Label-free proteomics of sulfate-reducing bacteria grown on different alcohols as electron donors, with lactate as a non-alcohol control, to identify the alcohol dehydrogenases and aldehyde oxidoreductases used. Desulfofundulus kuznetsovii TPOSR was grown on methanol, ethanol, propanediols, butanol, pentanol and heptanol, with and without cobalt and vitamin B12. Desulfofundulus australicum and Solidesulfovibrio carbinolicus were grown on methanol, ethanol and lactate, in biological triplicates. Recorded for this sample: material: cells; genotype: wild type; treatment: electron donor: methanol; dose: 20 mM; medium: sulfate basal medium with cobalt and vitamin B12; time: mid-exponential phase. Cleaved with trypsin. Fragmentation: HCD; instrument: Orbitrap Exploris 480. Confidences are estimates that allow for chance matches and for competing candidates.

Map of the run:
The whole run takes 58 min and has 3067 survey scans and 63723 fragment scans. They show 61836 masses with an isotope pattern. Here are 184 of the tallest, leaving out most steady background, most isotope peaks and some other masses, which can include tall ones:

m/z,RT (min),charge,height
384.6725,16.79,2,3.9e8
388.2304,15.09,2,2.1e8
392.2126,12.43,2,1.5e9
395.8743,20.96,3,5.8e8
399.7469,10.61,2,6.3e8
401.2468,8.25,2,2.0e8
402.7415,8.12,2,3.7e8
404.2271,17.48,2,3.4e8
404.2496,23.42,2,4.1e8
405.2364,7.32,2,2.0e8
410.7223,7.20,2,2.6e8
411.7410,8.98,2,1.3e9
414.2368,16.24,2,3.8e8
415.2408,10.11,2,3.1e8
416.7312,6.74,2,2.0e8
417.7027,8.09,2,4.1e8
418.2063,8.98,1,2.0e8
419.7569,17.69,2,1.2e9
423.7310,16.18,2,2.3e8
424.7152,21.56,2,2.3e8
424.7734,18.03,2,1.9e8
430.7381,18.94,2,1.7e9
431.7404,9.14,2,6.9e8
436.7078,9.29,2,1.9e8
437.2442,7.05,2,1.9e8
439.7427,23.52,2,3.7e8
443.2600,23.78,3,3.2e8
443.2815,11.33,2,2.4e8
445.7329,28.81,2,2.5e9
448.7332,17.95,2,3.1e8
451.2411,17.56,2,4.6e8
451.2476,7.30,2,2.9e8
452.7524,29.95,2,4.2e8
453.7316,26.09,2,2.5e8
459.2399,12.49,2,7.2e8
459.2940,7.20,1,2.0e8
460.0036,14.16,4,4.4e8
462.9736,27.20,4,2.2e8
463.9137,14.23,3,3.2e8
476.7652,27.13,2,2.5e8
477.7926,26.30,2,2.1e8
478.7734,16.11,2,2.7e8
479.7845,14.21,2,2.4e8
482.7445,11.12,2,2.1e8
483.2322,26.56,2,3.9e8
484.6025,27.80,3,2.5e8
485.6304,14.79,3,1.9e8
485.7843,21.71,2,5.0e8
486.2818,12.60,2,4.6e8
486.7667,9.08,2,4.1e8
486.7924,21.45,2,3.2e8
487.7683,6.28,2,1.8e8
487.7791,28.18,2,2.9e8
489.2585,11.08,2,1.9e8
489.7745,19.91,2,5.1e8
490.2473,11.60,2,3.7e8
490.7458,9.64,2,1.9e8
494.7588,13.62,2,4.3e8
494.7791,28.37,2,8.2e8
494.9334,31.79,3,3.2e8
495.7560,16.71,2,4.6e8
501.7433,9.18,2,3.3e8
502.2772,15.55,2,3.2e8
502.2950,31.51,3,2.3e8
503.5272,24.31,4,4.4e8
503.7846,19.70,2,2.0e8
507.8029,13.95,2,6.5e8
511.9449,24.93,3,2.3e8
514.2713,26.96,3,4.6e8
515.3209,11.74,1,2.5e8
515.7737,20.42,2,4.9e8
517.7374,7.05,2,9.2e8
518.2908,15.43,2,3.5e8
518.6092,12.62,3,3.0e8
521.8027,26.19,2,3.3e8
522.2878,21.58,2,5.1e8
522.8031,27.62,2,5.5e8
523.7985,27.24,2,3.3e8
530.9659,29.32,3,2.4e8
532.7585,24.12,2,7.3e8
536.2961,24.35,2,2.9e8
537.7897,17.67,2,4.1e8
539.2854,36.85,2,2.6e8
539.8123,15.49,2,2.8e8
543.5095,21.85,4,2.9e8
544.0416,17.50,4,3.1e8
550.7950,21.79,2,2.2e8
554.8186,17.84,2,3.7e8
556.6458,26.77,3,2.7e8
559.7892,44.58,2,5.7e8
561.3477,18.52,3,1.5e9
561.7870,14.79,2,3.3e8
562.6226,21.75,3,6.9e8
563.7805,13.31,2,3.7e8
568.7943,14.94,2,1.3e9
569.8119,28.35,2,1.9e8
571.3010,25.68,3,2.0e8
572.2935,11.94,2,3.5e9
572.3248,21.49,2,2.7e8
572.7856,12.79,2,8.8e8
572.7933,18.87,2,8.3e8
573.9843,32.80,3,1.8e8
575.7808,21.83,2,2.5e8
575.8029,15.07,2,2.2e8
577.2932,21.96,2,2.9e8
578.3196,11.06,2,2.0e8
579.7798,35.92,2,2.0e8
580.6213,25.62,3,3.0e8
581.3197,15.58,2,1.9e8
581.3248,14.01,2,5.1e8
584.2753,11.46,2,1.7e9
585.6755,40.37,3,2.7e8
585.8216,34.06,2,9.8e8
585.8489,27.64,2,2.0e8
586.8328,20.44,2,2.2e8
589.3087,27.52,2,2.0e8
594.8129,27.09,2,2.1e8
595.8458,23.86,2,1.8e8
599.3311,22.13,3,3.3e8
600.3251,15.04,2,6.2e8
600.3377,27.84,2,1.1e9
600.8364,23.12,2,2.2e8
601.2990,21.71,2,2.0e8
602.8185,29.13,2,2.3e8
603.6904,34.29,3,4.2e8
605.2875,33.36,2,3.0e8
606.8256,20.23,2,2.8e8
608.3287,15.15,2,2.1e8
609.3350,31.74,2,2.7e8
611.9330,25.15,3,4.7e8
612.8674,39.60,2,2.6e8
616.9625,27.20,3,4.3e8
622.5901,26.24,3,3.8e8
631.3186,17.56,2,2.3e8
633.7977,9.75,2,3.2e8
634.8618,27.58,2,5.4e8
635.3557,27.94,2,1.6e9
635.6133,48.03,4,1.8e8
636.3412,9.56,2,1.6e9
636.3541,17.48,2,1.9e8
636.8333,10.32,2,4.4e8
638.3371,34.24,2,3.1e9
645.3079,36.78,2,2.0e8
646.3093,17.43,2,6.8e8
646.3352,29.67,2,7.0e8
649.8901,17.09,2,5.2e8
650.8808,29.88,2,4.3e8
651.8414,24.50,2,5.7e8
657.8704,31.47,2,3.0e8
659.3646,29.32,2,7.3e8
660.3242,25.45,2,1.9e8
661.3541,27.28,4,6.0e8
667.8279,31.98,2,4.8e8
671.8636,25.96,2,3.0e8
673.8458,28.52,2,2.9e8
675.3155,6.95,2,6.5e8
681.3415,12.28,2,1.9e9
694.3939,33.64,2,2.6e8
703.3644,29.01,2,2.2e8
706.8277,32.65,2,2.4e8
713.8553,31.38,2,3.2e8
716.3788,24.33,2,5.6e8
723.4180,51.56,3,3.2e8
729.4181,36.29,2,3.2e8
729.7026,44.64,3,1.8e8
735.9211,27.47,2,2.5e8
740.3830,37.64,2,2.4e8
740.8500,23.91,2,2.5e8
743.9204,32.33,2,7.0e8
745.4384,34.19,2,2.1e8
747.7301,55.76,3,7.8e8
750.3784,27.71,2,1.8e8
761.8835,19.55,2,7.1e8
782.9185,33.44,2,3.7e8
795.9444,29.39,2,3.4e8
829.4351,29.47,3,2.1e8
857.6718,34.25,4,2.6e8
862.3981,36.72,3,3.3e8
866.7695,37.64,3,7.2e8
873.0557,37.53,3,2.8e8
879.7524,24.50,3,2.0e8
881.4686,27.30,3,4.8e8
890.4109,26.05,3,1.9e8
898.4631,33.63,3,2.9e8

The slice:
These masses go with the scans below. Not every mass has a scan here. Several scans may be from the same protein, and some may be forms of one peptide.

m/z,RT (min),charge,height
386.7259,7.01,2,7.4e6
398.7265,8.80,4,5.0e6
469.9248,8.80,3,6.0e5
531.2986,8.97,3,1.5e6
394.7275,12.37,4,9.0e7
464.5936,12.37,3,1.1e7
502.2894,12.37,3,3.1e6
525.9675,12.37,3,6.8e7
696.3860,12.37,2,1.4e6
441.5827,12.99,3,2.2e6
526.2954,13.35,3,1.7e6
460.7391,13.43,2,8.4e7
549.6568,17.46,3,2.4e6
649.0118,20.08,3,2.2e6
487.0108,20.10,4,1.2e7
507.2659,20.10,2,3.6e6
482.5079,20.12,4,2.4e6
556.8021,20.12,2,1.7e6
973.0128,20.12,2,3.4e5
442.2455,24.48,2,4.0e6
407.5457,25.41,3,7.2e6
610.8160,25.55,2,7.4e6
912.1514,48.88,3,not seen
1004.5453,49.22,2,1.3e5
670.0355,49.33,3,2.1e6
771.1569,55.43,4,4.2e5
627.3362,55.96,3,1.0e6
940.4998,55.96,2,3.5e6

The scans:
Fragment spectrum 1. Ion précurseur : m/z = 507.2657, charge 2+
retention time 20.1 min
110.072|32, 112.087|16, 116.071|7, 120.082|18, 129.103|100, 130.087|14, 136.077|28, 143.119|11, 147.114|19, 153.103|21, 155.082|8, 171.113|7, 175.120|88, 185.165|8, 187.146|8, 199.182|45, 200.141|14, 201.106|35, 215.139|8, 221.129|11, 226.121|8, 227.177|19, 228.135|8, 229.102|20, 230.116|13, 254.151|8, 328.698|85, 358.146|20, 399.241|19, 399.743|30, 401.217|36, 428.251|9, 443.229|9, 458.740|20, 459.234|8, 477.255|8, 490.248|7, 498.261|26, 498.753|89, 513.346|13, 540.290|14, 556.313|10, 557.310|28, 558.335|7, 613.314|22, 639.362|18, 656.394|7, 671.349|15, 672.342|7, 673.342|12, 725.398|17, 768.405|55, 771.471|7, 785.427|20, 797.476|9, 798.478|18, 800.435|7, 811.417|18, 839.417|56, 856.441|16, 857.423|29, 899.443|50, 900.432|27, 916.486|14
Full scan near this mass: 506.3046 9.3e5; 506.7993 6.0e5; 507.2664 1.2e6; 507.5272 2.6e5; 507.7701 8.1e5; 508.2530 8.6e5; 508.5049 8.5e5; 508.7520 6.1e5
Peak annotations: [(175.120, "y1"), (401.217, "y3"), (557.310, "y4"), (656.394, "y5"), (328.698, "y5++"), (785.427, "y6"), (916.486, "y7"), (458.740, "y7++"), (229.102, "b2"), (358.146, "b3"), (613.314, "b5"), (839.417, "b7"), (540.290, "y4-NH3"), (639.362, "y5-NH3"), (768.405, "y6-NH3"), (899.443, "y7-NH3"), (201.106, "a2"), (811.417, "a7"), (498.261, "p-H2O++"), (498.753, "p-NH3++"), (112.087, "imm. R-NH3")]
Sequences that fit:
#1 PMEVRPER (near certain)

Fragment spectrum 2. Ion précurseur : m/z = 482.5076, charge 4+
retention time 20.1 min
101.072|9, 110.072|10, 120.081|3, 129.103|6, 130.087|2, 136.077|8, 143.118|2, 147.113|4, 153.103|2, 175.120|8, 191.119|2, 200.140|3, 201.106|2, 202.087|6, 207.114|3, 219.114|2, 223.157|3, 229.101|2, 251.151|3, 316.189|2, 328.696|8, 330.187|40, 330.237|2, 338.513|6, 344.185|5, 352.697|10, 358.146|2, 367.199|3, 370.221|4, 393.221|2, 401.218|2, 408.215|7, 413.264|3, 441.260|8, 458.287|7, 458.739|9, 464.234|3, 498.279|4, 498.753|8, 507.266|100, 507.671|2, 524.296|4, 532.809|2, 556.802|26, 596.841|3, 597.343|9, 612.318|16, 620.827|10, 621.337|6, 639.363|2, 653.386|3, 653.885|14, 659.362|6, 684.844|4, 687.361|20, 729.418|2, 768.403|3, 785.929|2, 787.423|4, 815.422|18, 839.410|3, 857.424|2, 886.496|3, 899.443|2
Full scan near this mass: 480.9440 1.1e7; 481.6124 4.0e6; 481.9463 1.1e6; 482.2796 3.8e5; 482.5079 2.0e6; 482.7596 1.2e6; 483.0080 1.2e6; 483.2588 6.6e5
Against scan 1, the neutral mass is about 913.48 Da heavier. The two peak together, so the shorter may have broken off the longer in the ion source. Shared peaks include that scan's y1, y3, y5++ and y7++.
Peak annotations: [(175.120, "y1"), (401.218, "y3"), (328.696, "y5++"), (393.221, "y6++"), (458.739, "y7++"), (507.266, "y8++"), (338.513, "y8+++"), (556.802, "y9++"), (620.827, "y10++"), (370.221, "b4"), (441.260, "b5"), (524.296, "b6"), (687.361, "b7"), (344.185, "b7++"), (815.422, "b8"), (408.215, "b8++"), (639.363, "y5-NH3"), (768.403, "y6-NH3"), (899.443, "y7-NH3"), (498.753, "y8-NH3++"), (612.318, "y10-NH3++"), (120.081, "b2-NH3++"), (413.264, "a5"), (659.362, "a7"), (787.423, "a8"), (201.106, "internal PM-CO"), (229.101, "internal PM"), (358.146, "internal PME"), (101.072, "imm. Q"), (136.077, "imm. Y")]
Sequences that fit:
#1 RVGGAT(-18.01)YQVPMEVRPER (very likely)

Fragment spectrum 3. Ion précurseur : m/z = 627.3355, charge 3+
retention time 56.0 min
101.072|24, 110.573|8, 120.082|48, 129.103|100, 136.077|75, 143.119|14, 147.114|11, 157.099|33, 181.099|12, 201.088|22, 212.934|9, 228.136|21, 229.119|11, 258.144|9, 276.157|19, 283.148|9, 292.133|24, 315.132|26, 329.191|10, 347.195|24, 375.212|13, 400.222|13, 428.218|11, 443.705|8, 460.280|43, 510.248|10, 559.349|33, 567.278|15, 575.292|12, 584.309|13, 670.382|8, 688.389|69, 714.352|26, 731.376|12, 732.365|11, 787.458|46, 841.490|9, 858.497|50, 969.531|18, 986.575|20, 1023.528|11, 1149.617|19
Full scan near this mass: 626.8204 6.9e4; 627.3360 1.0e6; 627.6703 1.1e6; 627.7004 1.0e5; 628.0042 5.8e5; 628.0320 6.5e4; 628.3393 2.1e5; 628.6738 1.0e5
Peak annotations: [(147.114, "y1"), (276.157, "y2"), (347.195, "y3"), (460.280, "y4"), (559.349, "y5"), (688.389, "y6"), (787.458, "y7"), (858.497, "y8"), (1149.617, "y10"), (157.099, "b2"), (228.136, "b3"), (584.309, "b6"), (731.376, "b7"), (258.144, "y2-H2O"), (670.382, "y6-H2O"), (969.531, "y9-NH3"), (567.278, "b6-NH3"), (714.352, "b7-NH3"), (129.103, "a2"), (201.088, "internal AE"), (229.119, "internal VE"), (292.133, "internal YQ"), (315.132, "internal AEN"), (428.218, "internal AENL"), (101.072, "imm. Q"), (120.082, "imm. F"), (136.077, "imm. Y")]
Sequences that fit:
#1 GVAENLFYQAVEVLAEK (near certain)

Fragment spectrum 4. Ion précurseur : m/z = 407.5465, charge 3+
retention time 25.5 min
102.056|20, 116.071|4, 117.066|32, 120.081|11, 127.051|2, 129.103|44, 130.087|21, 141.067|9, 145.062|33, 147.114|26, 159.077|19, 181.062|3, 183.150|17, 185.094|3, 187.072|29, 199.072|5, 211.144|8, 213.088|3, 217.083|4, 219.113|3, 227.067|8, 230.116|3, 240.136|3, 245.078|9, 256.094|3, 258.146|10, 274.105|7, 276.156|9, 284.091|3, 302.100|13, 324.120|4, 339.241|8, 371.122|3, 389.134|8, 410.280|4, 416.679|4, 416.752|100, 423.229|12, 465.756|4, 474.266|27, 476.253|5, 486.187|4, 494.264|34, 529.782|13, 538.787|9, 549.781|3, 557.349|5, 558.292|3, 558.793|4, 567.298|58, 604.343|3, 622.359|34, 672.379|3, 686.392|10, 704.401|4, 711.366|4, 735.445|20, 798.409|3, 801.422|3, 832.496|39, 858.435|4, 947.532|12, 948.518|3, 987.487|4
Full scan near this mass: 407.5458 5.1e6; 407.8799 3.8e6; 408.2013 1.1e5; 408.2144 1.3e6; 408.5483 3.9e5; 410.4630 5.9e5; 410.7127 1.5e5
Peak annotations: [(147.114, "y1"), (276.156, "y2"), (423.229, "y3"), (494.264, "y4"), (622.359, "y5"), (735.445, "y6"), (832.496, "y7"), (416.752, "y7++"), (947.532, "y8"), (474.266, "y8++"), (538.787, "y9++"), (567.298, "y10++"), (145.062, "b2"), (274.105, "b3"), (389.134, "b4"), (486.187, "b5"), (798.409, "b8"), (129.103, "y1-H2O"), (130.087, "y1-NH3"), (258.146, "y2-H2O"), (476.253, "y4-H2O"), (604.343, "y5-H2O"), (465.756, "y8-NH3++"), (529.782, "y9-H2O++"), (558.292, "y10-H2O++"), (127.051, "b2-H2O"), (256.094, "b3-H2O"), (371.122, "b4-H2O"), (117.066, "a2"), (159.077, "internal GE-CO"), (183.150, "internal PL-CO"), (185.094, "internal DP-CO"), (187.072, "internal GE"), (211.144, "internal PL"), (213.088, "internal DP"), (217.083, "internal ED-CO"), (219.113, "internal AF"), (227.067, "internal ED-H2O"), (245.078, "internal ED"), (284.091, "internal GED-H2O"), (302.100, "internal GED"), (339.241, "internal PLK"), (410.280, "internal PLKA"), (557.349, "internal PLKAF"), (686.392, "internal PLKAFE"), (102.056, "imm. E"), (120.081, "imm. F"), (558.793, "y10-H2O++ iso1")]
Sequences that fit:
#1 SGEDPLKAFEK (near certain)

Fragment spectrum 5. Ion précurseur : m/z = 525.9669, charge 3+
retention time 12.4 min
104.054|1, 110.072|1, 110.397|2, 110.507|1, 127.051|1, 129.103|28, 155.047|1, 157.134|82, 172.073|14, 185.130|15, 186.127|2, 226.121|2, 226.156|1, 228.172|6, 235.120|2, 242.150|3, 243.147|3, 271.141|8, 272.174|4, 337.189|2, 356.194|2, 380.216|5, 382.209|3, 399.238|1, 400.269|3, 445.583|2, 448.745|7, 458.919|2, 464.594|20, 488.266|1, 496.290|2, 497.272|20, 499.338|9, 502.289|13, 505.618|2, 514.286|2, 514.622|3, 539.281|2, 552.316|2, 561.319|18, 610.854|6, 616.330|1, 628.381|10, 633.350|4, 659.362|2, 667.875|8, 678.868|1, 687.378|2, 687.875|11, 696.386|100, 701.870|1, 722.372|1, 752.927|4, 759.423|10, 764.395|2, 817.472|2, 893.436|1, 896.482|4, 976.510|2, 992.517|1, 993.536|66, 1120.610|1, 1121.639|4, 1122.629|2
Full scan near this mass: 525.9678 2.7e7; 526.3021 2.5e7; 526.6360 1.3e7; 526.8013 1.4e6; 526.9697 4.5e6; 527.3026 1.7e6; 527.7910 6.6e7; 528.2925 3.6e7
Peak annotations: [(272.174, "y2"), (400.269, "y3"), (499.338, "y4"), (628.381, "y5"), (759.423, "y6"), (380.216, "y6++"), (896.482, "y7"), (448.745, "y7++"), (993.536, "y8"), (497.272, "y8++"), (1121.639, "y9"), (561.319, "y9++"), (610.854, "y10++"), (667.875, "y11++"), (445.583, "y11+++"), (696.386, "y12++"), (464.594, "y12+++"), (752.927, "y13++"), (502.289, "y13+++"), (185.130, "b2"), (242.150, "b3"), (356.194, "b4"), (817.472, "b8"), (539.281, "b10++"), (976.510, "y8-NH3"), (488.266, "y8-H2O++"), (552.316, "y9-H2O++"), (659.362, "y11-NH3++"), (687.378, "y12-H2O++"), (687.875, "y12-NH3++"), (157.134, "a2"), (172.073, "internal GN"), (226.156, "internal KP"), (228.172, "internal VK"), (235.120, "internal PH"), (271.141, "internal GNV"), (399.238, "internal GNVK"), (722.372, "internal PHMEVK"), (104.054, "imm. M"), (110.072, "imm. H")]
Sequences that fit:
#1 AIGNVKPHMEVKPR (near certain)

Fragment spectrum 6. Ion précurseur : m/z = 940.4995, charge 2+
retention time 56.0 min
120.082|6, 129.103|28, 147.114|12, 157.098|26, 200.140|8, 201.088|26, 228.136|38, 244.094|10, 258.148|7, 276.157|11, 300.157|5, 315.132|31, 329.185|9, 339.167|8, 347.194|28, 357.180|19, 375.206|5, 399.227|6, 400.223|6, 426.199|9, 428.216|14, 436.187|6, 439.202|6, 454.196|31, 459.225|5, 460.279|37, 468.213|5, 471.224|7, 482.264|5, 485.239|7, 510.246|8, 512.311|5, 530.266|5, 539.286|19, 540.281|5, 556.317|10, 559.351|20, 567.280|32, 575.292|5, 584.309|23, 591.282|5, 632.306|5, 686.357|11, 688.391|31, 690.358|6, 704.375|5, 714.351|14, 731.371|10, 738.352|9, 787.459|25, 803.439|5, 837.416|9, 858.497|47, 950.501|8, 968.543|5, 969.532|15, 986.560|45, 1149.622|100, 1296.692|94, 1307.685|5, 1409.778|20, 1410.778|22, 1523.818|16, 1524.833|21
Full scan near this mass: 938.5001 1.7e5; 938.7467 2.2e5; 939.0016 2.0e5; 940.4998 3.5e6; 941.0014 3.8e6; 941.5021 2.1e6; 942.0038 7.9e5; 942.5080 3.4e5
Same neutral mass as scan 3, in a different charge state and at about the same time. The peaks in common include that scan's y2, y3, y4, y5, y6, y7, y8 and y10.
Peak annotations: [(147.114, "y1"), (276.157, "y2"), (347.194, "y3"), (460.279, "y4"), (559.351, "y5"), (688.391, "y6"), (787.459, "y7"), (858.497, "y8"), (986.560, "y9"), (1149.622, "y10"), (1296.692, "y11"), (1409.778, "y12"), (1523.818, "y13"), (157.098, "b2"), (228.136, "b3"), (357.180, "b4"), (471.224, "b5"), (584.309, "b6"), (731.371, "b7"), (258.148, "y2-H2O"), (329.185, "y3-H2O"), (968.543, "y9-H2O"), (969.532, "y9-NH3"), (339.167, "b4-H2O"), (454.196, "b5-NH3"), (567.280, "b6-NH3"), (714.351, "b7-NH3"), (129.103, "a2"), (200.140, "a3"), (201.088, "internal AE"), (244.094, "internal EN"), (300.157, "internal VAE"), (315.132, "internal AEN"), (375.206, "internal NLF"), (399.227, "internal AVEV"), (428.216, "internal AENL"), (439.202, "internal FYQ"), (120.082, "imm. F"), (1410.778, "y12 iso1"), (1524.833, "y13 iso1")]
Sequences that fit:
#1 GVAENLFYQAVEVLAEK (near certain)

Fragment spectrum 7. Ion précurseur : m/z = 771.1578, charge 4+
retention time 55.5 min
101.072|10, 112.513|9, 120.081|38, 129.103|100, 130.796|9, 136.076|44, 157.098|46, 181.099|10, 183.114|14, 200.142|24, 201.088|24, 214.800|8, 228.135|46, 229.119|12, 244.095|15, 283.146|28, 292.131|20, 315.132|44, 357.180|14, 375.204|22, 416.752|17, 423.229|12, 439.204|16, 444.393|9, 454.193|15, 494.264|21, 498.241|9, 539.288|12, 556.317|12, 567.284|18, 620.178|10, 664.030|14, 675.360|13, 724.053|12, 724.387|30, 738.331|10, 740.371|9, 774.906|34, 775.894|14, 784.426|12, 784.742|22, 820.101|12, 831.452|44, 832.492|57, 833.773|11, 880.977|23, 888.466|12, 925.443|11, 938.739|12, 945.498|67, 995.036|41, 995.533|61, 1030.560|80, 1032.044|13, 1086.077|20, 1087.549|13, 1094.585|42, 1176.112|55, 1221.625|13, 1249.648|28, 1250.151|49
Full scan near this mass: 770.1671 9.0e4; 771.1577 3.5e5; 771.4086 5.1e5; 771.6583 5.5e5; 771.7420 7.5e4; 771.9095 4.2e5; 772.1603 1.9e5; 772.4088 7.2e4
Compared with scan 6, this peptide measures about 1201.62 Da heavier. The peaks in common include scan 6's b2, b3 and b4.
Peak annotations: [(423.229, "y3"), (494.264, "y4"), (832.492, "y7"), (416.752, "y7++"), (774.906, "y14++"), (831.452, "y15++"), (880.977, "y16++"), (945.498, "y17++"), (995.036, "y18++"), (1030.560, "y19++"), (1094.585, "y20++"), (1176.112, "y21++"), (1249.648, "y22++"), (157.098, "b2"), (228.135, "b3"), (357.180, "b4"), (1086.077, "y20-NH3++"), (454.193, "b5-NH3"), (567.284, "b6-NH3"), (1221.625, "b23-H2O++"), (129.103, "a2"), (200.142, "a3"), (201.088, "internal AE"), (229.119, "internal VE"), (244.095, "internal EN"), (292.131, "internal YQ"), (315.132, "internal AEN"), (375.204, "internal NLF"), (101.072, "imm. Q"), (120.081, "imm. F"), (136.076, "imm. Y"), (995.533, "y18++ iso1"), (1250.151, "y22++ iso1")]
Sequences that fit:
#1 GVAENLFYQAVEVLAEKSGEDPLKAFEK (near certain)

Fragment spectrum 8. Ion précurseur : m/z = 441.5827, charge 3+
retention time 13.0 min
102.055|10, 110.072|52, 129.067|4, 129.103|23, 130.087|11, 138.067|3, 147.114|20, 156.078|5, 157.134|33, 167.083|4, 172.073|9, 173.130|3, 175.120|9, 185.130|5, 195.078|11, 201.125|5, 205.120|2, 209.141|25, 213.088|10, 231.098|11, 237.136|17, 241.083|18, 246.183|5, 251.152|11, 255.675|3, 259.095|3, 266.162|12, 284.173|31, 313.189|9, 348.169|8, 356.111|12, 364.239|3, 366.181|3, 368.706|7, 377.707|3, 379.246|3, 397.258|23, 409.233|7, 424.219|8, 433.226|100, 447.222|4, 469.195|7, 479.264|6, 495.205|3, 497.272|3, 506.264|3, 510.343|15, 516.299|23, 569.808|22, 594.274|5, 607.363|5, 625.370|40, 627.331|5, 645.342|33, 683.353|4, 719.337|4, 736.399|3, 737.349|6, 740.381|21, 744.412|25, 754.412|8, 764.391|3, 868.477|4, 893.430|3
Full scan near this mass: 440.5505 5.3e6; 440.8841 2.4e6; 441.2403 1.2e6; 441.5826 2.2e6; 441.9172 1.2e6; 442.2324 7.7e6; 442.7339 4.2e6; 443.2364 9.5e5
Against scan 5, this peptide measures about 253.15 Da lighter. Recurring here: that scan's b2. Moved by the same mass: that scan's y3 to 147.114 (y1 here), y4 to 246.183 (y2 here), y6 to 506.264 (y4 here), y8 to 740.381 (y6 here), y9 to 868.477 (y7 here).
Peak annotations: [(147.114, "y1"), (246.183, "y2"), (506.264, "y4"), (740.381, "y6"), (868.477, "y7"), (569.808, "y10++"), (185.130, "b2"), (129.103, "y1-H2O"), (130.087, "y1-NH3"), (157.134, "a2"), (495.205, "internal PHME"), (594.274, "internal PHMEV"), (102.055, "imm. E"), (110.072, "imm. H")]
Sequences that fit:
#1 AIGNVKPHMEVK (very likely)

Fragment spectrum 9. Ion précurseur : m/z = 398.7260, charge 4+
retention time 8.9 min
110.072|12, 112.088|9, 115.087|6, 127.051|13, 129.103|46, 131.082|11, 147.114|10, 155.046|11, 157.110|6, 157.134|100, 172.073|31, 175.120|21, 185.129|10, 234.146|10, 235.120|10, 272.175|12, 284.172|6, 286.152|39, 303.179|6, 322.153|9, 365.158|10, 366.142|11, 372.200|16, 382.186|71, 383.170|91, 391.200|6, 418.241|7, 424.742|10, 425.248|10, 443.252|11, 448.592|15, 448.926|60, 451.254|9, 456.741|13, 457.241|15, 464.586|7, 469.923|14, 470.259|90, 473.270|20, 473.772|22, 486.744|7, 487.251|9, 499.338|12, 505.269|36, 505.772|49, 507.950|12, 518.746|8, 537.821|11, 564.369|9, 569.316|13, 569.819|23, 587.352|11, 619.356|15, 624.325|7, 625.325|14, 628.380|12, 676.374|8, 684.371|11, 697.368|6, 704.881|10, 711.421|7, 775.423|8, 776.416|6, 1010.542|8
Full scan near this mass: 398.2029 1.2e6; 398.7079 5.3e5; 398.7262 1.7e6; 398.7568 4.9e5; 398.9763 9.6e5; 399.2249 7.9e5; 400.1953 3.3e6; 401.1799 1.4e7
Compared with scan 5, this peptide measures about 16.00 Da heavier. Shared peaks include that scan's b2, y2, y4 and y5. Shifted by that mass, divided by the ion's charge: scan 5's y6 to 775.423, y7++ to 456.741, y8++ to 505.269, y9++ to 569.316, y12+++ to 469.923.
Peak annotations: [(175.120, "y1"), (272.175, "y2"), (499.338, "y4"), (628.380, "y5"), (775.423, "y6"), (456.741, "y7++"), (505.269, "y8++"), (569.316, "y9++"), (469.923, "y12+++"), (185.129, "b2"), (157.110, "y1-H2O"), (711.421, "y6-CH4SO"), (424.742, "y7-CH4SO++"), (473.270, "y8-CH4SO++"), (157.134, "a2"), (110.072, "imm. H"), (112.088, "imm. R-NH3"), (425.248, "y7-CH4SO++ iso1"), (457.241, "y7++ iso1"), (473.772, "y8-CH4SO++ iso1")]
Sequences that fit:
#1 AIGNVKPHM(+15.99)EVKPR (near certain)

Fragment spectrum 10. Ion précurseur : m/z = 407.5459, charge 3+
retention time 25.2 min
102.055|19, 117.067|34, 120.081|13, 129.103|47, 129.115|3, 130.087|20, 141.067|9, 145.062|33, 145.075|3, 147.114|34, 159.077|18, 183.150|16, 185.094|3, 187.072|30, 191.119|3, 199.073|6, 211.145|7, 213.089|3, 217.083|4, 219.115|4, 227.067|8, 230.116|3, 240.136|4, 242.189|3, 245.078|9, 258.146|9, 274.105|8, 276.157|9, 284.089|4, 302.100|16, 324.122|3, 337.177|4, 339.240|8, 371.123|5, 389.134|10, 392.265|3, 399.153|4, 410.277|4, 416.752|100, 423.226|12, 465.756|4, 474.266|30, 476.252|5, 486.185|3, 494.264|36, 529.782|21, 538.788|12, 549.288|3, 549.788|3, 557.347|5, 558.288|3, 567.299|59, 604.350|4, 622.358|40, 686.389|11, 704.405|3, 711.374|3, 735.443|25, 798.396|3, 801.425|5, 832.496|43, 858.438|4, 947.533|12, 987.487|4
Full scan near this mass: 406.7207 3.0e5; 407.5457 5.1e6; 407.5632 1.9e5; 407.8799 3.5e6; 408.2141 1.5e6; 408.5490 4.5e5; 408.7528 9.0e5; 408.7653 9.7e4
The same precursor as scan 4 and at about the same time. Recurring here: that scan's y5, y6, y7, y7++, y8, y8++, y9++ and y10++.
Peak annotations: [(147.114, "y1"), (276.157, "y2"), (423.226, "y3"), (494.264, "y4"), (622.358, "y5"), (735.443, "y6"), (832.496, "y7"), (416.752, "y7++"), (947.533, "y8"), (474.266, "y8++"), (538.788, "y9++"), (567.299, "y10++"), (145.062, "b2"), (274.105, "b3"), (389.134, "b4"), (486.185, "b5"), (798.396, "b8"), (129.103, "y1-H2O"), (130.087, "y1-NH3"), (258.146, "y2-H2O"), (476.252, "y4-H2O"), (604.350, "y5-H2O"), (465.756, "y8-NH3++"), (529.782, "y9-H2O++"), (558.288, "y10-H2O++"), (371.123, "b4-H2O"), (117.067, "a2"), (159.077, "internal GE-CO"), (183.150, "internal PL-CO"), (185.094, "internal DP-CO"), (187.072, "internal GE"), (191.119, "internal AF-CO"), (211.145, "internal PL"), (213.089, "internal DP"), (217.083, "internal ED-CO"), (219.115, "internal AF"), (227.067, "internal ED-H2O"), (242.189, "internal LK"), (245.078, "internal ED"), (284.089, "internal GED-H2O"), (302.100, "internal GED"), (339.240, "internal PLK"), (399.153, "internal GEDP"), (410.277, "internal PLKA"), (557.347, "internal PLKAF"), (686.389, "internal PLKAFE"), (102.055, "imm. E"), (120.081, "imm. F")]
Sequences that fit:
#1 SGEDPLKAFEK (near certain)

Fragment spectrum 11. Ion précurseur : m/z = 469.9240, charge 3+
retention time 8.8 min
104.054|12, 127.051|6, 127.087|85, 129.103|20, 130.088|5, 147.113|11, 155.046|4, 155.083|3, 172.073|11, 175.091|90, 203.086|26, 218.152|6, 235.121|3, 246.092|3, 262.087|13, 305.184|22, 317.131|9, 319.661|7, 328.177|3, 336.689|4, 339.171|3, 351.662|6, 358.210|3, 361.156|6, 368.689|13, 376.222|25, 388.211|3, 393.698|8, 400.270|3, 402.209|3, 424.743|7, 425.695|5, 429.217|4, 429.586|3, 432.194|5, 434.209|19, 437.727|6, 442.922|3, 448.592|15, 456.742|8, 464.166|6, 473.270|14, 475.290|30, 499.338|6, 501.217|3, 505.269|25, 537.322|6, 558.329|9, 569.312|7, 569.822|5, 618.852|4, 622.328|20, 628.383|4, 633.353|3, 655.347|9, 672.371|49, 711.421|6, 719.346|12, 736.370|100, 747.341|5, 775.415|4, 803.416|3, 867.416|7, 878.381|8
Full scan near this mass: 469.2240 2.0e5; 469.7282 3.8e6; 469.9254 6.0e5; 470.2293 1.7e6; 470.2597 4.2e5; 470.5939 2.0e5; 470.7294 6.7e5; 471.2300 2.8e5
Against scan 9, this peptide measures about 184.12 Da lighter. The two peak together, so the shorter may have broken off the longer in the ion source. Recurring here: that scan's y4, y5, y6, y7++, y8++ and y9++.
Peak annotations: [(400.270, "y3"), (499.338, "y4"), (628.383, "y5"), (775.415, "y6"), (388.211, "y6++"), (456.742, "y7++"), (505.269, "y8++"), (569.312, "y9++"), (618.852, "y10++"), (172.073, "b2"), (633.353, "b6"), (711.421, "y6-CH4SO"), (424.743, "y7-CH4SO++"), (473.270, "y8-CH4SO++"), (537.322, "y9-CH4SO++"), (155.046, "b2-NH3"), (448.592, "p-CH4SO+++"), (104.054, "imm. M")]
Sequences that fit:
#1 GNVKPHM(+15.99)EVKPR (very likely)

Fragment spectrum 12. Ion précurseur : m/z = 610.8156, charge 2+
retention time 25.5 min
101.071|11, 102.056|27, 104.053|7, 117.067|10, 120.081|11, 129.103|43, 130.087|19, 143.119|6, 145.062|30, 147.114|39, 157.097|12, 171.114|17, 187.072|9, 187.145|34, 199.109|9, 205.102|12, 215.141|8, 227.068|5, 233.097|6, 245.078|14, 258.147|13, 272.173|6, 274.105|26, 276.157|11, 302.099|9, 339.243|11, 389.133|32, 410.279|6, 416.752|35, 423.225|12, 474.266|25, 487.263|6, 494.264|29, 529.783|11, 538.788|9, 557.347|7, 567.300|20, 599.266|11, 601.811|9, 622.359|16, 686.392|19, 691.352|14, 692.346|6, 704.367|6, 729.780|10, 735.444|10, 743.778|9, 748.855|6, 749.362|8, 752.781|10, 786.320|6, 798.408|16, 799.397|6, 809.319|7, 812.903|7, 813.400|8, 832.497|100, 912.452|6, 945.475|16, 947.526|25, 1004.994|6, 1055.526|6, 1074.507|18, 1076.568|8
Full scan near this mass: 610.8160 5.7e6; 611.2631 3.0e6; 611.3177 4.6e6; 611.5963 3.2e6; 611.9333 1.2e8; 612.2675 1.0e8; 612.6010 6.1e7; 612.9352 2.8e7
The same neutral mass as scan 10, at another charge and at about the same time. Shared peaks include that scan's y5, y6, y7, y7++, y8, y8++, y9++ and y10++.
Peak annotations: [(147.114, "y1"), (276.157, "y2"), (423.225, "y3"), (494.264, "y4"), (622.359, "y5"), (735.444, "y6"), (832.497, "y7"), (416.752, "y7++"), (947.526, "y8"), (474.266, "y8++"), (1076.568, "y9"), (538.788, "y9++"), (567.300, "y10++"), (145.062, "b2"), (274.105, "b3"), (389.133, "b4"), (599.266, "b6"), (798.408, "b8"), (945.475, "b9"), (1074.507, "b10"), (129.103, "y1-H2O"), (130.087, "y1-NH3"), (258.147, "y2-H2O"), (529.783, "y9-H2O++"), (117.067, "a2"), (601.811, "p-H2O++"), (187.072, "internal GE"), (227.068, "internal ED-H2O"), (245.078, "internal ED"), (302.099, "internal GED"), (339.243, "internal PLK"), (410.279, "internal PLKA"), (557.347, "internal PLKAF"), (686.392, "internal PLKAFE"), (102.056, "imm. E"), (120.081, "imm. F")]
Sequences that fit:
#1 SGEDPLKAFEK (near certain)

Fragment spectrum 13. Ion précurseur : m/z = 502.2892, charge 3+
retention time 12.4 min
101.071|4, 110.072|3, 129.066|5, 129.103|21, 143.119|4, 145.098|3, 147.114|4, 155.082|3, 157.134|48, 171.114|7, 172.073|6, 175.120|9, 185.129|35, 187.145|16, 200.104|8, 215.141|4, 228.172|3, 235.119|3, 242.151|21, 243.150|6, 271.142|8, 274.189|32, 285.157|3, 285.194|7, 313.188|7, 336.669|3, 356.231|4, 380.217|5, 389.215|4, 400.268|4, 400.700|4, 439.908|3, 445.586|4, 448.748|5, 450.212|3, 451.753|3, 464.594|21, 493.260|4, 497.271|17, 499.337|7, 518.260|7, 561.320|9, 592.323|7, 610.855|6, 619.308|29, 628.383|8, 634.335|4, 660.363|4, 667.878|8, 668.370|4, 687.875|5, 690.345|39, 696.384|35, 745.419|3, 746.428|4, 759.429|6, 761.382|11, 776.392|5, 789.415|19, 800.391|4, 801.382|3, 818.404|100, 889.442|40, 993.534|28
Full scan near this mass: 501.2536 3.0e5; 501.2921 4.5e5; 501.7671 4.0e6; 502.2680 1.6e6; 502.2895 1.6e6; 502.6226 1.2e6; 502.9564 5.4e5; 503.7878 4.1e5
Compared with scan 5, this peptide measures about 71.03 Da lighter. The two peak together, so the shorter may have broken off the longer in the ion source. Shared peaks include scan 5's y8, y8++, y9++, y10++, y11++, y11+++, y12++ and y12+++. Shifted by that mass: that scan's b3 to 171.114 (b2 here), b4 to 285.157 (b3 here), b8 to 746.428 (b7 here).
Peak annotations: [(175.120, "y1"), (400.268, "y3"), (499.337, "y4"), (628.383, "y5"), (759.429, "y6"), (380.217, "y6++"), (448.748, "y7++"), (993.534, "y8"), (497.271, "y8++"), (561.320, "y9++"), (610.855, "y10++"), (667.878, "y11++"), (445.586, "y11+++"), (696.384, "y12++"), (464.594, "y12+++"), (171.114, "b2"), (285.157, "b3"), (746.428, "b7"), (687.875, "y12-NH3++"), (143.119, "a2"), (271.142, "internal GNV"), (110.072, "imm. H")]
Sequences that fit:
#1 IGNVKPHMEVKPR (near certain)

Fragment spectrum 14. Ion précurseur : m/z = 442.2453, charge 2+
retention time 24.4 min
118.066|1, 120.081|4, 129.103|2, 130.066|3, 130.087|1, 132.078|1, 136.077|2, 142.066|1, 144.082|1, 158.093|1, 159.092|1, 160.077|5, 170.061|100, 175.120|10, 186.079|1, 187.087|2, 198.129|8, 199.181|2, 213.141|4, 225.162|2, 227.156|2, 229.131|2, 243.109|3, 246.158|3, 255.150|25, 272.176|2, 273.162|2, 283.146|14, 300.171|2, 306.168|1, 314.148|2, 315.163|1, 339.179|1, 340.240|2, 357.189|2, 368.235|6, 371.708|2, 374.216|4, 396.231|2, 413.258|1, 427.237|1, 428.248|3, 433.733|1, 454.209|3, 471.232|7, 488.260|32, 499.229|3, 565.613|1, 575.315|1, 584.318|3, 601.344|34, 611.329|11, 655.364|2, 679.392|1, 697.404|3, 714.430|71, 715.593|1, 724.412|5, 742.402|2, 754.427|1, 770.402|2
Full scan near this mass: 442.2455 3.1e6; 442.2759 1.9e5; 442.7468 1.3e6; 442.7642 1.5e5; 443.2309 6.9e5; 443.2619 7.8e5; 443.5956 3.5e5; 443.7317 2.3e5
Peak annotations: no ion series assigned
Sequences that fit: no reliable match

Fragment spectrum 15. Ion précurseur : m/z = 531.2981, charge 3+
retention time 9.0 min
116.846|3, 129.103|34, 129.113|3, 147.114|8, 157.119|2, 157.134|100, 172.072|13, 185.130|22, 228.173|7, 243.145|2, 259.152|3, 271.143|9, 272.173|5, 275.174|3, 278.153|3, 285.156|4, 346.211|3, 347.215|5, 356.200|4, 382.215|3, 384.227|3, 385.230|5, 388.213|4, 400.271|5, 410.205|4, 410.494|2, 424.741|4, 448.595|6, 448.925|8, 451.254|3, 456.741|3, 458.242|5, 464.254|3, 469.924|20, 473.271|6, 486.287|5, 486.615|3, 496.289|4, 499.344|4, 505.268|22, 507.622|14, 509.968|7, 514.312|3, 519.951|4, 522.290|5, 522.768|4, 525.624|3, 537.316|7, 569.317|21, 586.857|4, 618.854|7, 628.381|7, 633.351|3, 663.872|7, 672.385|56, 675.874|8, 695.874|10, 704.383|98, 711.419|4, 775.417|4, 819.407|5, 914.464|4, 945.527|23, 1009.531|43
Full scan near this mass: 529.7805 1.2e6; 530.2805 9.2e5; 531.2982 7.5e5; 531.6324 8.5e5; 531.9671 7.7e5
Same neutral mass as scan 9, in a different charge state and at about the same time. Recurring here: scan 9's b2, y2, y5, y6, y7++, y8++, y9++ and y12+++.
Peak annotations: [(272.173, "y2"), (400.271, "y3"), (628.381, "y5"), (775.417, "y6"), (388.213, "y6++"), (456.741, "y7++"), (1009.531, "y8"), (505.268, "y8++"), (569.317, "y9++"), (618.854, "y10++"), (675.874, "y11++"), (704.383, "y12++"), (469.924, "y12+++"), (507.622, "y13+++"), (185.130, "b2"), (711.419, "y6-CH4SO"), (424.741, "y7-CH4SO++"), (945.527, "y8-CH4SO"), (473.271, "y8-CH4SO++"), (537.316, "y9-CH4SO++"), (672.385, "y12-CH4SO++"), (695.874, "y12-NH3++"), (157.134, "a2"), (509.968, "p-CH4SO+++"), (525.624, "p-NH3+++"), (172.072, "internal GN"), (228.173, "internal VK"), (271.143, "internal GNV"), (285.156, "internal IGN"), (384.227, "internal IGNV"), (129.113, "imm. R")]
Sequences that fit:
#1 AIGNVKPHM(+15.99)EVKPR (near certain)

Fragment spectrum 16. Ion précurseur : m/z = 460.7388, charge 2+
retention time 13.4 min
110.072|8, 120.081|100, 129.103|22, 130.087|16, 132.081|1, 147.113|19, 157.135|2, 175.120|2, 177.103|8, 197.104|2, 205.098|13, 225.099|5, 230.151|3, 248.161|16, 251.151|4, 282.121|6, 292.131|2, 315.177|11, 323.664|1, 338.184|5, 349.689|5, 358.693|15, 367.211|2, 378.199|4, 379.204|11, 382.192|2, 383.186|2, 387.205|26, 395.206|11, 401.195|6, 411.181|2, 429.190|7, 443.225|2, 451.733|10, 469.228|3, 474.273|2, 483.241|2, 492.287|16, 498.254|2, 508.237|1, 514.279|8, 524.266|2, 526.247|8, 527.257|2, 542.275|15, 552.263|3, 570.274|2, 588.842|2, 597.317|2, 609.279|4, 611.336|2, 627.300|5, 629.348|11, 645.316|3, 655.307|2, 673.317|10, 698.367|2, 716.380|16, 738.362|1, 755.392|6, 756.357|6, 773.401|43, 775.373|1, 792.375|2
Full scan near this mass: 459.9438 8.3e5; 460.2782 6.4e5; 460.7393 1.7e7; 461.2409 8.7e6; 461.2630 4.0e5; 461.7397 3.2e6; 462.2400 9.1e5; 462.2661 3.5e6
Peak annotations: [(147.113, "y1"), (248.161, "y2"), (379.204, "y3"), (492.287, "y4"), (629.348, "y5"), (315.177, "y5++"), (716.380, "y6"), (358.693, "y6++"), (773.401, "y7"), (387.205, "y7++"), (205.098, "b2"), (292.131, "b3"), (429.190, "b4"), (542.275, "b5"), (673.317, "b6"), (129.103, "y1-H2O"), (130.087, "y1-NH3"), (230.151, "y2-H2O"), (474.273, "y4-H2O"), (611.336, "y5-H2O"), (698.367, "y6-H2O"), (349.689, "y6-H2O++"), (755.392, "y7-H2O"), (378.199, "y7-H2O++"), (411.181, "b4-H2O"), (524.266, "b5-H2O"), (655.307, "b6-H2O"), (756.357, "b7-H2O"), (177.103, "a2"), (401.195, "a4"), (514.279, "a5"), (645.316, "a6"), (451.733, "p-H2O++"), (197.104, "internal SH-CO"), (225.099, "internal SH"), (251.151, "internal HL"), (282.121, "internal GSH"), (338.184, "internal SHL"), (382.192, "internal HLM"), (395.206, "internal GSHL"), (469.228, "internal SHLM"), (483.241, "internal HLMT"), (110.072, "imm. H"), (120.081, "imm. F")]
Sequences that fit:
#1 FGSHLMTK (near certain)

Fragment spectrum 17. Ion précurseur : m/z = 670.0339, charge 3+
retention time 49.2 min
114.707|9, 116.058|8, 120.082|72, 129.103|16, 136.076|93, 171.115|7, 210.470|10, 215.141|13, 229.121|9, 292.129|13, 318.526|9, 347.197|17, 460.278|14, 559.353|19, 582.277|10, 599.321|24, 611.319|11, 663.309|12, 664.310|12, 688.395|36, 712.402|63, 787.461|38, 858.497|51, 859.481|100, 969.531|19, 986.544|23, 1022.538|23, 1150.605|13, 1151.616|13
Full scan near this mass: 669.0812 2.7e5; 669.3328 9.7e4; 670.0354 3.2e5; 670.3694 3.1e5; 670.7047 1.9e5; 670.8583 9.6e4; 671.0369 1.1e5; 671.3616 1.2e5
Against scan 3, the neutral mass is about 128.10 Da heavier. Shared peaks include scan 3's y3, y4, y5, y6, y7 and y8. Moved by the same mass: scan 3's b6 to 712.402 (b7 here), b7 to 859.481 (b8 here).
Peak annotations: [(347.197, "y3"), (460.278, "y4"), (559.353, "y5"), (688.395, "y6"), (787.461, "y7"), (858.497, "y8"), (986.544, "y9"), (599.321, "b6"), (712.402, "b7"), (859.481, "b8"), (1022.538, "b9"), (1150.605, "b10"), (611.319, "b11++"), (129.103, "y1-H2O"), (969.531, "y9-NH3"), (171.115, "internal VA"), (229.121, "internal VE"), (292.129, "internal YQ"), (120.082, "imm. F"), (136.076, "imm. Y"), (1151.616, "b10 iso1")]
Sequences that fit:
#1 KGVAENLFYQAVEVLAEK (near certain)

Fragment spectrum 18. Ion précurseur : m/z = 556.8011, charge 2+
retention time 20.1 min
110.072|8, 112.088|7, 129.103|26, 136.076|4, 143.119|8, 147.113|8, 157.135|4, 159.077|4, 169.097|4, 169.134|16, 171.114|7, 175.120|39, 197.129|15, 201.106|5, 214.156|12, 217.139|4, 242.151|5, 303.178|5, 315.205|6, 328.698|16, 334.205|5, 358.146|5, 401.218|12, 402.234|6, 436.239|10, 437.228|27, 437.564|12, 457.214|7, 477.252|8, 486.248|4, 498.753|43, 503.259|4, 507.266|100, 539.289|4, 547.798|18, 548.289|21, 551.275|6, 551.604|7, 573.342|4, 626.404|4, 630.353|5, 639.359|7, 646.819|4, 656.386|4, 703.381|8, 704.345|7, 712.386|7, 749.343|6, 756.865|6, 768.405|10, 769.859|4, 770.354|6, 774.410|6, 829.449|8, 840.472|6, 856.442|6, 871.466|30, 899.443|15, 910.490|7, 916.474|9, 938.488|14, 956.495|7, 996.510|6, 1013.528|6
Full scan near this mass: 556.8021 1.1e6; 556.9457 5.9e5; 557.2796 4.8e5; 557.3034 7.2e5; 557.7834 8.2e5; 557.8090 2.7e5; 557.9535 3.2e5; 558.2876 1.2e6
Against scan 1, this peptide measures about 99.07 Da heavier. The two peak together, so the shorter may have broken off the longer in the ion source. Recurring here: that scan's y1, y3, y5, y5++ and y7. Shifted by that mass: that scan's b3 to 457.214 (b4 here), b5 to 712.386 (b6 here), b7 to 938.488 (b8 here).
Peak annotations: [(175.120, "y1"), (401.218, "y3"), (656.386, "y5"), (328.698, "y5++"), (916.474, "y7"), (1013.528, "y8"), (507.266, "y8++"), (197.129, "b2"), (457.214, "b4"), (712.386, "b6"), (938.488, "b8"), (639.359, "y5-NH3"), (768.405, "y6-NH3"), (899.443, "y7-NH3"), (996.510, "y8-NH3"), (498.753, "y8-NH3++"), (169.134, "a2"), (910.490, "a8"), (547.798, "p-H2O++"), (548.289, "p-NH3++"), (358.146, "internal PME"), (112.088, "imm. R-NH3")]
Sequences that fit:
#1 VPMEVRPER (near certain)

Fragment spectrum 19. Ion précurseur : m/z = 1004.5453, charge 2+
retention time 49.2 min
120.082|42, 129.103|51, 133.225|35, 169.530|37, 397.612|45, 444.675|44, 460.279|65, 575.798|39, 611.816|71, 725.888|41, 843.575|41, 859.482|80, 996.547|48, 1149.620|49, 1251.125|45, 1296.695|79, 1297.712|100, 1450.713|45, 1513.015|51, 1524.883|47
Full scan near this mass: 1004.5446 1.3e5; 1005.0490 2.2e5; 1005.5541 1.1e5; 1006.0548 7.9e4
Compared with scan 3, this peptide measures about 128.09 Da heavier. The peaks in common include that scan's y4 and y10. Moved by the same mass: that scan's b7 to 859.482 (b8 here).
Peak annotations: [(460.279, "y4"), (1149.620, "y10"), (1296.695, "y11"), (859.482, "b8"), (575.798, "b10++"), (129.103, "y1-H2O"), (120.082, "imm. F")]
Sequences that fit:
#1 KGVAENLFYQAVEVLAEK (toss-up)

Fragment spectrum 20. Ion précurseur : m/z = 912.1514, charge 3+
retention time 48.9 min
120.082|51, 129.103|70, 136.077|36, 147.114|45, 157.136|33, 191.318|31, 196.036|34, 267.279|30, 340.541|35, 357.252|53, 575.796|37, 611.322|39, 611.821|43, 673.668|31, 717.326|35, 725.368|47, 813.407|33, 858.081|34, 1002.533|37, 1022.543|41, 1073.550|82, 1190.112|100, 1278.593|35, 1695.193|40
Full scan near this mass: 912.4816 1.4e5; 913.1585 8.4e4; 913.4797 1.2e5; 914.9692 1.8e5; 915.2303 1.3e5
Against scan 17, this peptide measures about 726.35 Da heavier. Shared peaks include that scan's b9 and b11++. Moved by the same mass: scan 17's y3 to 1073.550 (y10 here).
Peak annotations: [(147.114, "y1"), (357.252, "y3"), (1073.550, "y10"), (1190.112, "y21++"), (1022.543, "b9"), (575.796, "b10++"), (611.322, "b11++"), (725.368, "b13++"), (129.103, "y1-H2O"), (120.082, "imm. F"), (136.077, "imm. Y"), (611.821, "b11++ iso1")]
Sequences that fit:
#1 KGVAENLFYQAVEVLAEKSGEDPLK (very likely)

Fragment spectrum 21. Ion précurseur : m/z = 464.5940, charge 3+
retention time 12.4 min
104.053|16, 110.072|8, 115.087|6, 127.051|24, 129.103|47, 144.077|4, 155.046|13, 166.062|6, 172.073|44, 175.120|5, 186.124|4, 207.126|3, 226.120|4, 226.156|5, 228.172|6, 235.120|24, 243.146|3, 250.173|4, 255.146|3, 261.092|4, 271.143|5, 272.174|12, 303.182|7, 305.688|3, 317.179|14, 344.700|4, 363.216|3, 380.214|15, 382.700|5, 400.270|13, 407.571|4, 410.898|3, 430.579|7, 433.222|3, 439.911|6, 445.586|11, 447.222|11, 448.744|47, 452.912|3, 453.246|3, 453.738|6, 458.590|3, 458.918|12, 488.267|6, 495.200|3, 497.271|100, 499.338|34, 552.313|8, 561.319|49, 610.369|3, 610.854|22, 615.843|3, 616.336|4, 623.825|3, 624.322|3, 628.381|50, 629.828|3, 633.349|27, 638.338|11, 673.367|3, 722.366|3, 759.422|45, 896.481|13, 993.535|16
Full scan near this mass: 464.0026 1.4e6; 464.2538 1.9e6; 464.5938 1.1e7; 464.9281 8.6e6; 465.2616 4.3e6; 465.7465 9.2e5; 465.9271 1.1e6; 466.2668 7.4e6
Against scan 11, this peptide measures about 15.99 Da lighter. The peaks in common include scan 11's b2, b6, y3, y4 and y5. Shifted by that mass, divided by the ion's charge: that scan's y6 to 759.422, y6++ to 380.214, y7++ to 448.744, y8++ to 497.271, y9++ to 561.319.
Peak annotations: [(175.120, "y1"), (272.174, "y2"), (400.270, "y3"), (499.338, "y4"), (250.173, "y4++"), (628.381, "y5"), (759.422, "y6"), (380.214, "y6++"), (896.481, "y7"), (448.744, "y7++"), (993.535, "y8"), (497.271, "y8++"), (561.319, "y9++"), (610.854, "y10++"), (407.571, "y10+++"), (445.586, "y11+++"), (172.073, "b2"), (271.143, "b3"), (633.349, "b6"), (317.179, "b6++"), (382.700, "b7++"), (447.222, "b8++"), (255.146, "y2-NH3"), (610.369, "y5-H2O"), (305.688, "y5-H2O++"), (488.267, "y8-H2O++"), (552.313, "y9-H2O++"), (155.046, "b2-NH3"), (144.077, "a2"), (243.146, "a3"), (458.590, "p-H2O+++"), (458.918, "p-NH3+++"), (207.126, "internal PH-CO"), (226.156, "internal KP"), (228.172, "internal VK"), (235.120, "internal PH"), (261.092, "internal ME"), (363.216, "internal KPH"), (722.366, "internal PHMEVK"), (104.053, "imm. M"), (110.072, "imm. H")]
Sequences that fit:
#1 GNVKPHMEVKPR (near certain)

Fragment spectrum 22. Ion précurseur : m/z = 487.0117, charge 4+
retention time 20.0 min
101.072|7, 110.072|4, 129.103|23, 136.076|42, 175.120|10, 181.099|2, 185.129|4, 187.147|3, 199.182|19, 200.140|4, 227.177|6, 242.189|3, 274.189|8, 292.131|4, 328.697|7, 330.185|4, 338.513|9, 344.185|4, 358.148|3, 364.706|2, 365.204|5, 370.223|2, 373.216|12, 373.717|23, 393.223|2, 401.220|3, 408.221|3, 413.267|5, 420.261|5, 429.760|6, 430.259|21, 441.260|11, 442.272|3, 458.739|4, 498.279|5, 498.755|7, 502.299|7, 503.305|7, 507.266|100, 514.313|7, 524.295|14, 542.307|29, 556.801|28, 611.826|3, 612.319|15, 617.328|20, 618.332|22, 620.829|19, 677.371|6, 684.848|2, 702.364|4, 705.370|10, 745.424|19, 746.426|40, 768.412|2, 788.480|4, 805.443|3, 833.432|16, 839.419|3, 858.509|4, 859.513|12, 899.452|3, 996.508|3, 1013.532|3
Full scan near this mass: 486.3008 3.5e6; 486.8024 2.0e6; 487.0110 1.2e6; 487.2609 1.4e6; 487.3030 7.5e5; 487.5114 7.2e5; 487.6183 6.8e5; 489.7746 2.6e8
Against scan 2, this peptide measures about 18.02 Da heavier. The peaks in common include that scan's y3, y5++, y6++, y7++, y8++, y8+++, y9++ and y10++. Moved by the same mass: scan 2's b6 to 542.307, b7 to 705.370, b8 to 833.432.
Peak annotations: [(175.120, "y1"), (401.220, "y3"), (328.697, "y5++"), (393.223, "y6++"), (458.739, "y7++"), (1013.532, "y8"), (507.266, "y8++"), (338.513, "y8+++"), (556.801, "y9++"), (620.829, "y10++"), (702.364, "y11++"), (370.223, "b4"), (441.260, "b5"), (542.307, "b6"), (705.370, "b7"), (833.432, "b8"), (768.412, "y6-NH3"), (899.452, "y7-NH3"), (996.508, "y8-NH3"), (498.755, "y8-NH3++"), (611.826, "y10-H2O++"), (612.319, "y10-NH3++"), (524.295, "b6-H2O"), (344.185, "b7-H2O++"), (413.267, "a5"), (514.313, "a6"), (292.131, "internal YQ"), (358.148, "internal PME"), (101.072, "imm. Q"), (136.076, "imm. Y")]
Sequences that fit:
#1 RVGGATYQVPMEVRPER (near certain)

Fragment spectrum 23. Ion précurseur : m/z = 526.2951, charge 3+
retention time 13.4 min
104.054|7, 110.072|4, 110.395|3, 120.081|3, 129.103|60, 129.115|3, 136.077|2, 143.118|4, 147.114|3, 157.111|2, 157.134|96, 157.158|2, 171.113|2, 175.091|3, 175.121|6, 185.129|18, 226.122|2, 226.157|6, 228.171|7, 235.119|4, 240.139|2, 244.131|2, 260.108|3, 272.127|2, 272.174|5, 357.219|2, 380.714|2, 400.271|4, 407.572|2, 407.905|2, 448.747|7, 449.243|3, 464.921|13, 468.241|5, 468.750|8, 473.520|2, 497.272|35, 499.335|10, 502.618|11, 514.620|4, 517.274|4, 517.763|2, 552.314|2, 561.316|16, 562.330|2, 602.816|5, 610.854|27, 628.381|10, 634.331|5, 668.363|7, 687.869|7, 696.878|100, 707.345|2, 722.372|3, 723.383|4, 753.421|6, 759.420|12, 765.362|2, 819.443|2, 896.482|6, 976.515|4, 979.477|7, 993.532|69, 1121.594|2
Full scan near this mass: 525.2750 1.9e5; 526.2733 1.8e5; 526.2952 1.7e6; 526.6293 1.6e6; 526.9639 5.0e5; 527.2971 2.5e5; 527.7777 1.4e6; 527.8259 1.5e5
Relative to scan 5, the neutral mass is about 0.98 Da heavier. The peaks in common include that scan's y5, y6, y7, y7++, y8, y8++, y9++ and y10++. Shifted by that mass, divided by the ion's charge: that scan's y11++ to 668.363, y12++ to 696.878, y12+++ to 464.921, y13++ to 753.421, y13+++ to 502.618.
Peak annotations: [(175.121, "y1"), (272.174, "y2"), (400.271, "y3"), (499.335, "y4"), (628.381, "y5"), (759.420, "y6"), (896.482, "y7"), (448.747, "y7++"), (993.532, "y8"), (497.272, "y8++"), (561.316, "y9++"), (610.854, "y10++"), (668.363, "y11++"), (696.878, "y12++"), (464.921, "y12+++"), (753.421, "y13++"), (502.618, "y13+++"), (185.129, "b2"), (157.111, "y1-H2O"), (976.515, "y8-NH3"), (552.314, "y9-H2O++"), (687.869, "y12-H2O++"), (157.134, "a2"), (143.118, "internal IG-CO"), (171.113, "internal IG"), (226.157, "internal KP"), (228.171, "internal VK"), (235.119, "internal PH"), (272.127, "internal GN(+0.98)V"), (722.372, "internal PHMEVK"), (104.054, "imm. M"), (110.072, "imm. H"), (129.115, "imm. R")]
Sequences that fit:
#1 AIGN(+0.98)VKPHMEVKPR (near certain)

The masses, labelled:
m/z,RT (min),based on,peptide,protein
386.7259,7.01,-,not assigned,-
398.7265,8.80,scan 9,AIGNVKPHM(+15.99)EVKPR,rpsG
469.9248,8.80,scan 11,GNVKPHM(+15.99)EVKPR,rpsG
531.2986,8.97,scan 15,AIGNVKPHM(+15.99)EVKPR,rpsG
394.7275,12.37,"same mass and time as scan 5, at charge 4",AIGNVKPHMEVKPR,rpsG
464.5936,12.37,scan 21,GNVKPHMEVKPR,rpsG
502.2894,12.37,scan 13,IGNVKPHMEVKPR,rpsG
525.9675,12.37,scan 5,AIGNVKPHMEVKPR,rpsG
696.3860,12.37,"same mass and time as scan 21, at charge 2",GNVKPHMEVKPR,rpsG
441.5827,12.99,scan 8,AIGNVKPHMEVK,rpsG
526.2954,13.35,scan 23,AIGN(+0.98)VKPHMEVKPR,rpsG
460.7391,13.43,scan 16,FGSHLMTK,rpsG
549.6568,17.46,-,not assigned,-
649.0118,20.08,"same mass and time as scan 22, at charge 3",RVGGATYQVPMEVRPER,rpsG
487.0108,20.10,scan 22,RVGGATYQVPMEVRPER,rpsG
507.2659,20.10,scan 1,PMEVRPER,rpsG
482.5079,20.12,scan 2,RVGGAT(-18.01)YQVPMEVRPER,rpsG
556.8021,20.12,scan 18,VPMEVRPER,rpsG
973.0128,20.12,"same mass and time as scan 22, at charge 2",RVGGATYQVPMEVRPER,rpsG
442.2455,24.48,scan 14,not assigned,-
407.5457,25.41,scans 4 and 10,SGEDPLKAFEK,rpsG
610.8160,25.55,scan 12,SGEDPLKAFEK,rpsG
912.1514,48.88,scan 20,KGVAENLFYQAVEVLAEKSGEDPLK,rpsG
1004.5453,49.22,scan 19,KGVAENLFYQAVEVLAEK (uncertain),"rpsG, if the peptide is right"
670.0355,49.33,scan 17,KGVAENLFYQAVEVLAEK,rpsG
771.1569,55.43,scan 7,GVAENLFYQAVEVLAEKSGEDPLKAFEK,rpsG
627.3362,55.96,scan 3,GVAENLFYQAVEVLAEK,rpsG
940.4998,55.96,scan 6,GVAENLFYQAVEVLAEK,rpsG

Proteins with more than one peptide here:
- Scans 1, 2, 3, 4, 5, 6, 7, 8, 9, 10, 11, 12, 13, 15, 16, 17, 18, 20, 21, 22 and 23: 13 peptides of Small ribosomal subunit protein uS7 (rpsG, A0A4P6HMJ3, Solidesulfovibrio carbinolicus). These scans cover residues 18-25 and 36-95 of its 156 residues. Scan 19 may belong here too.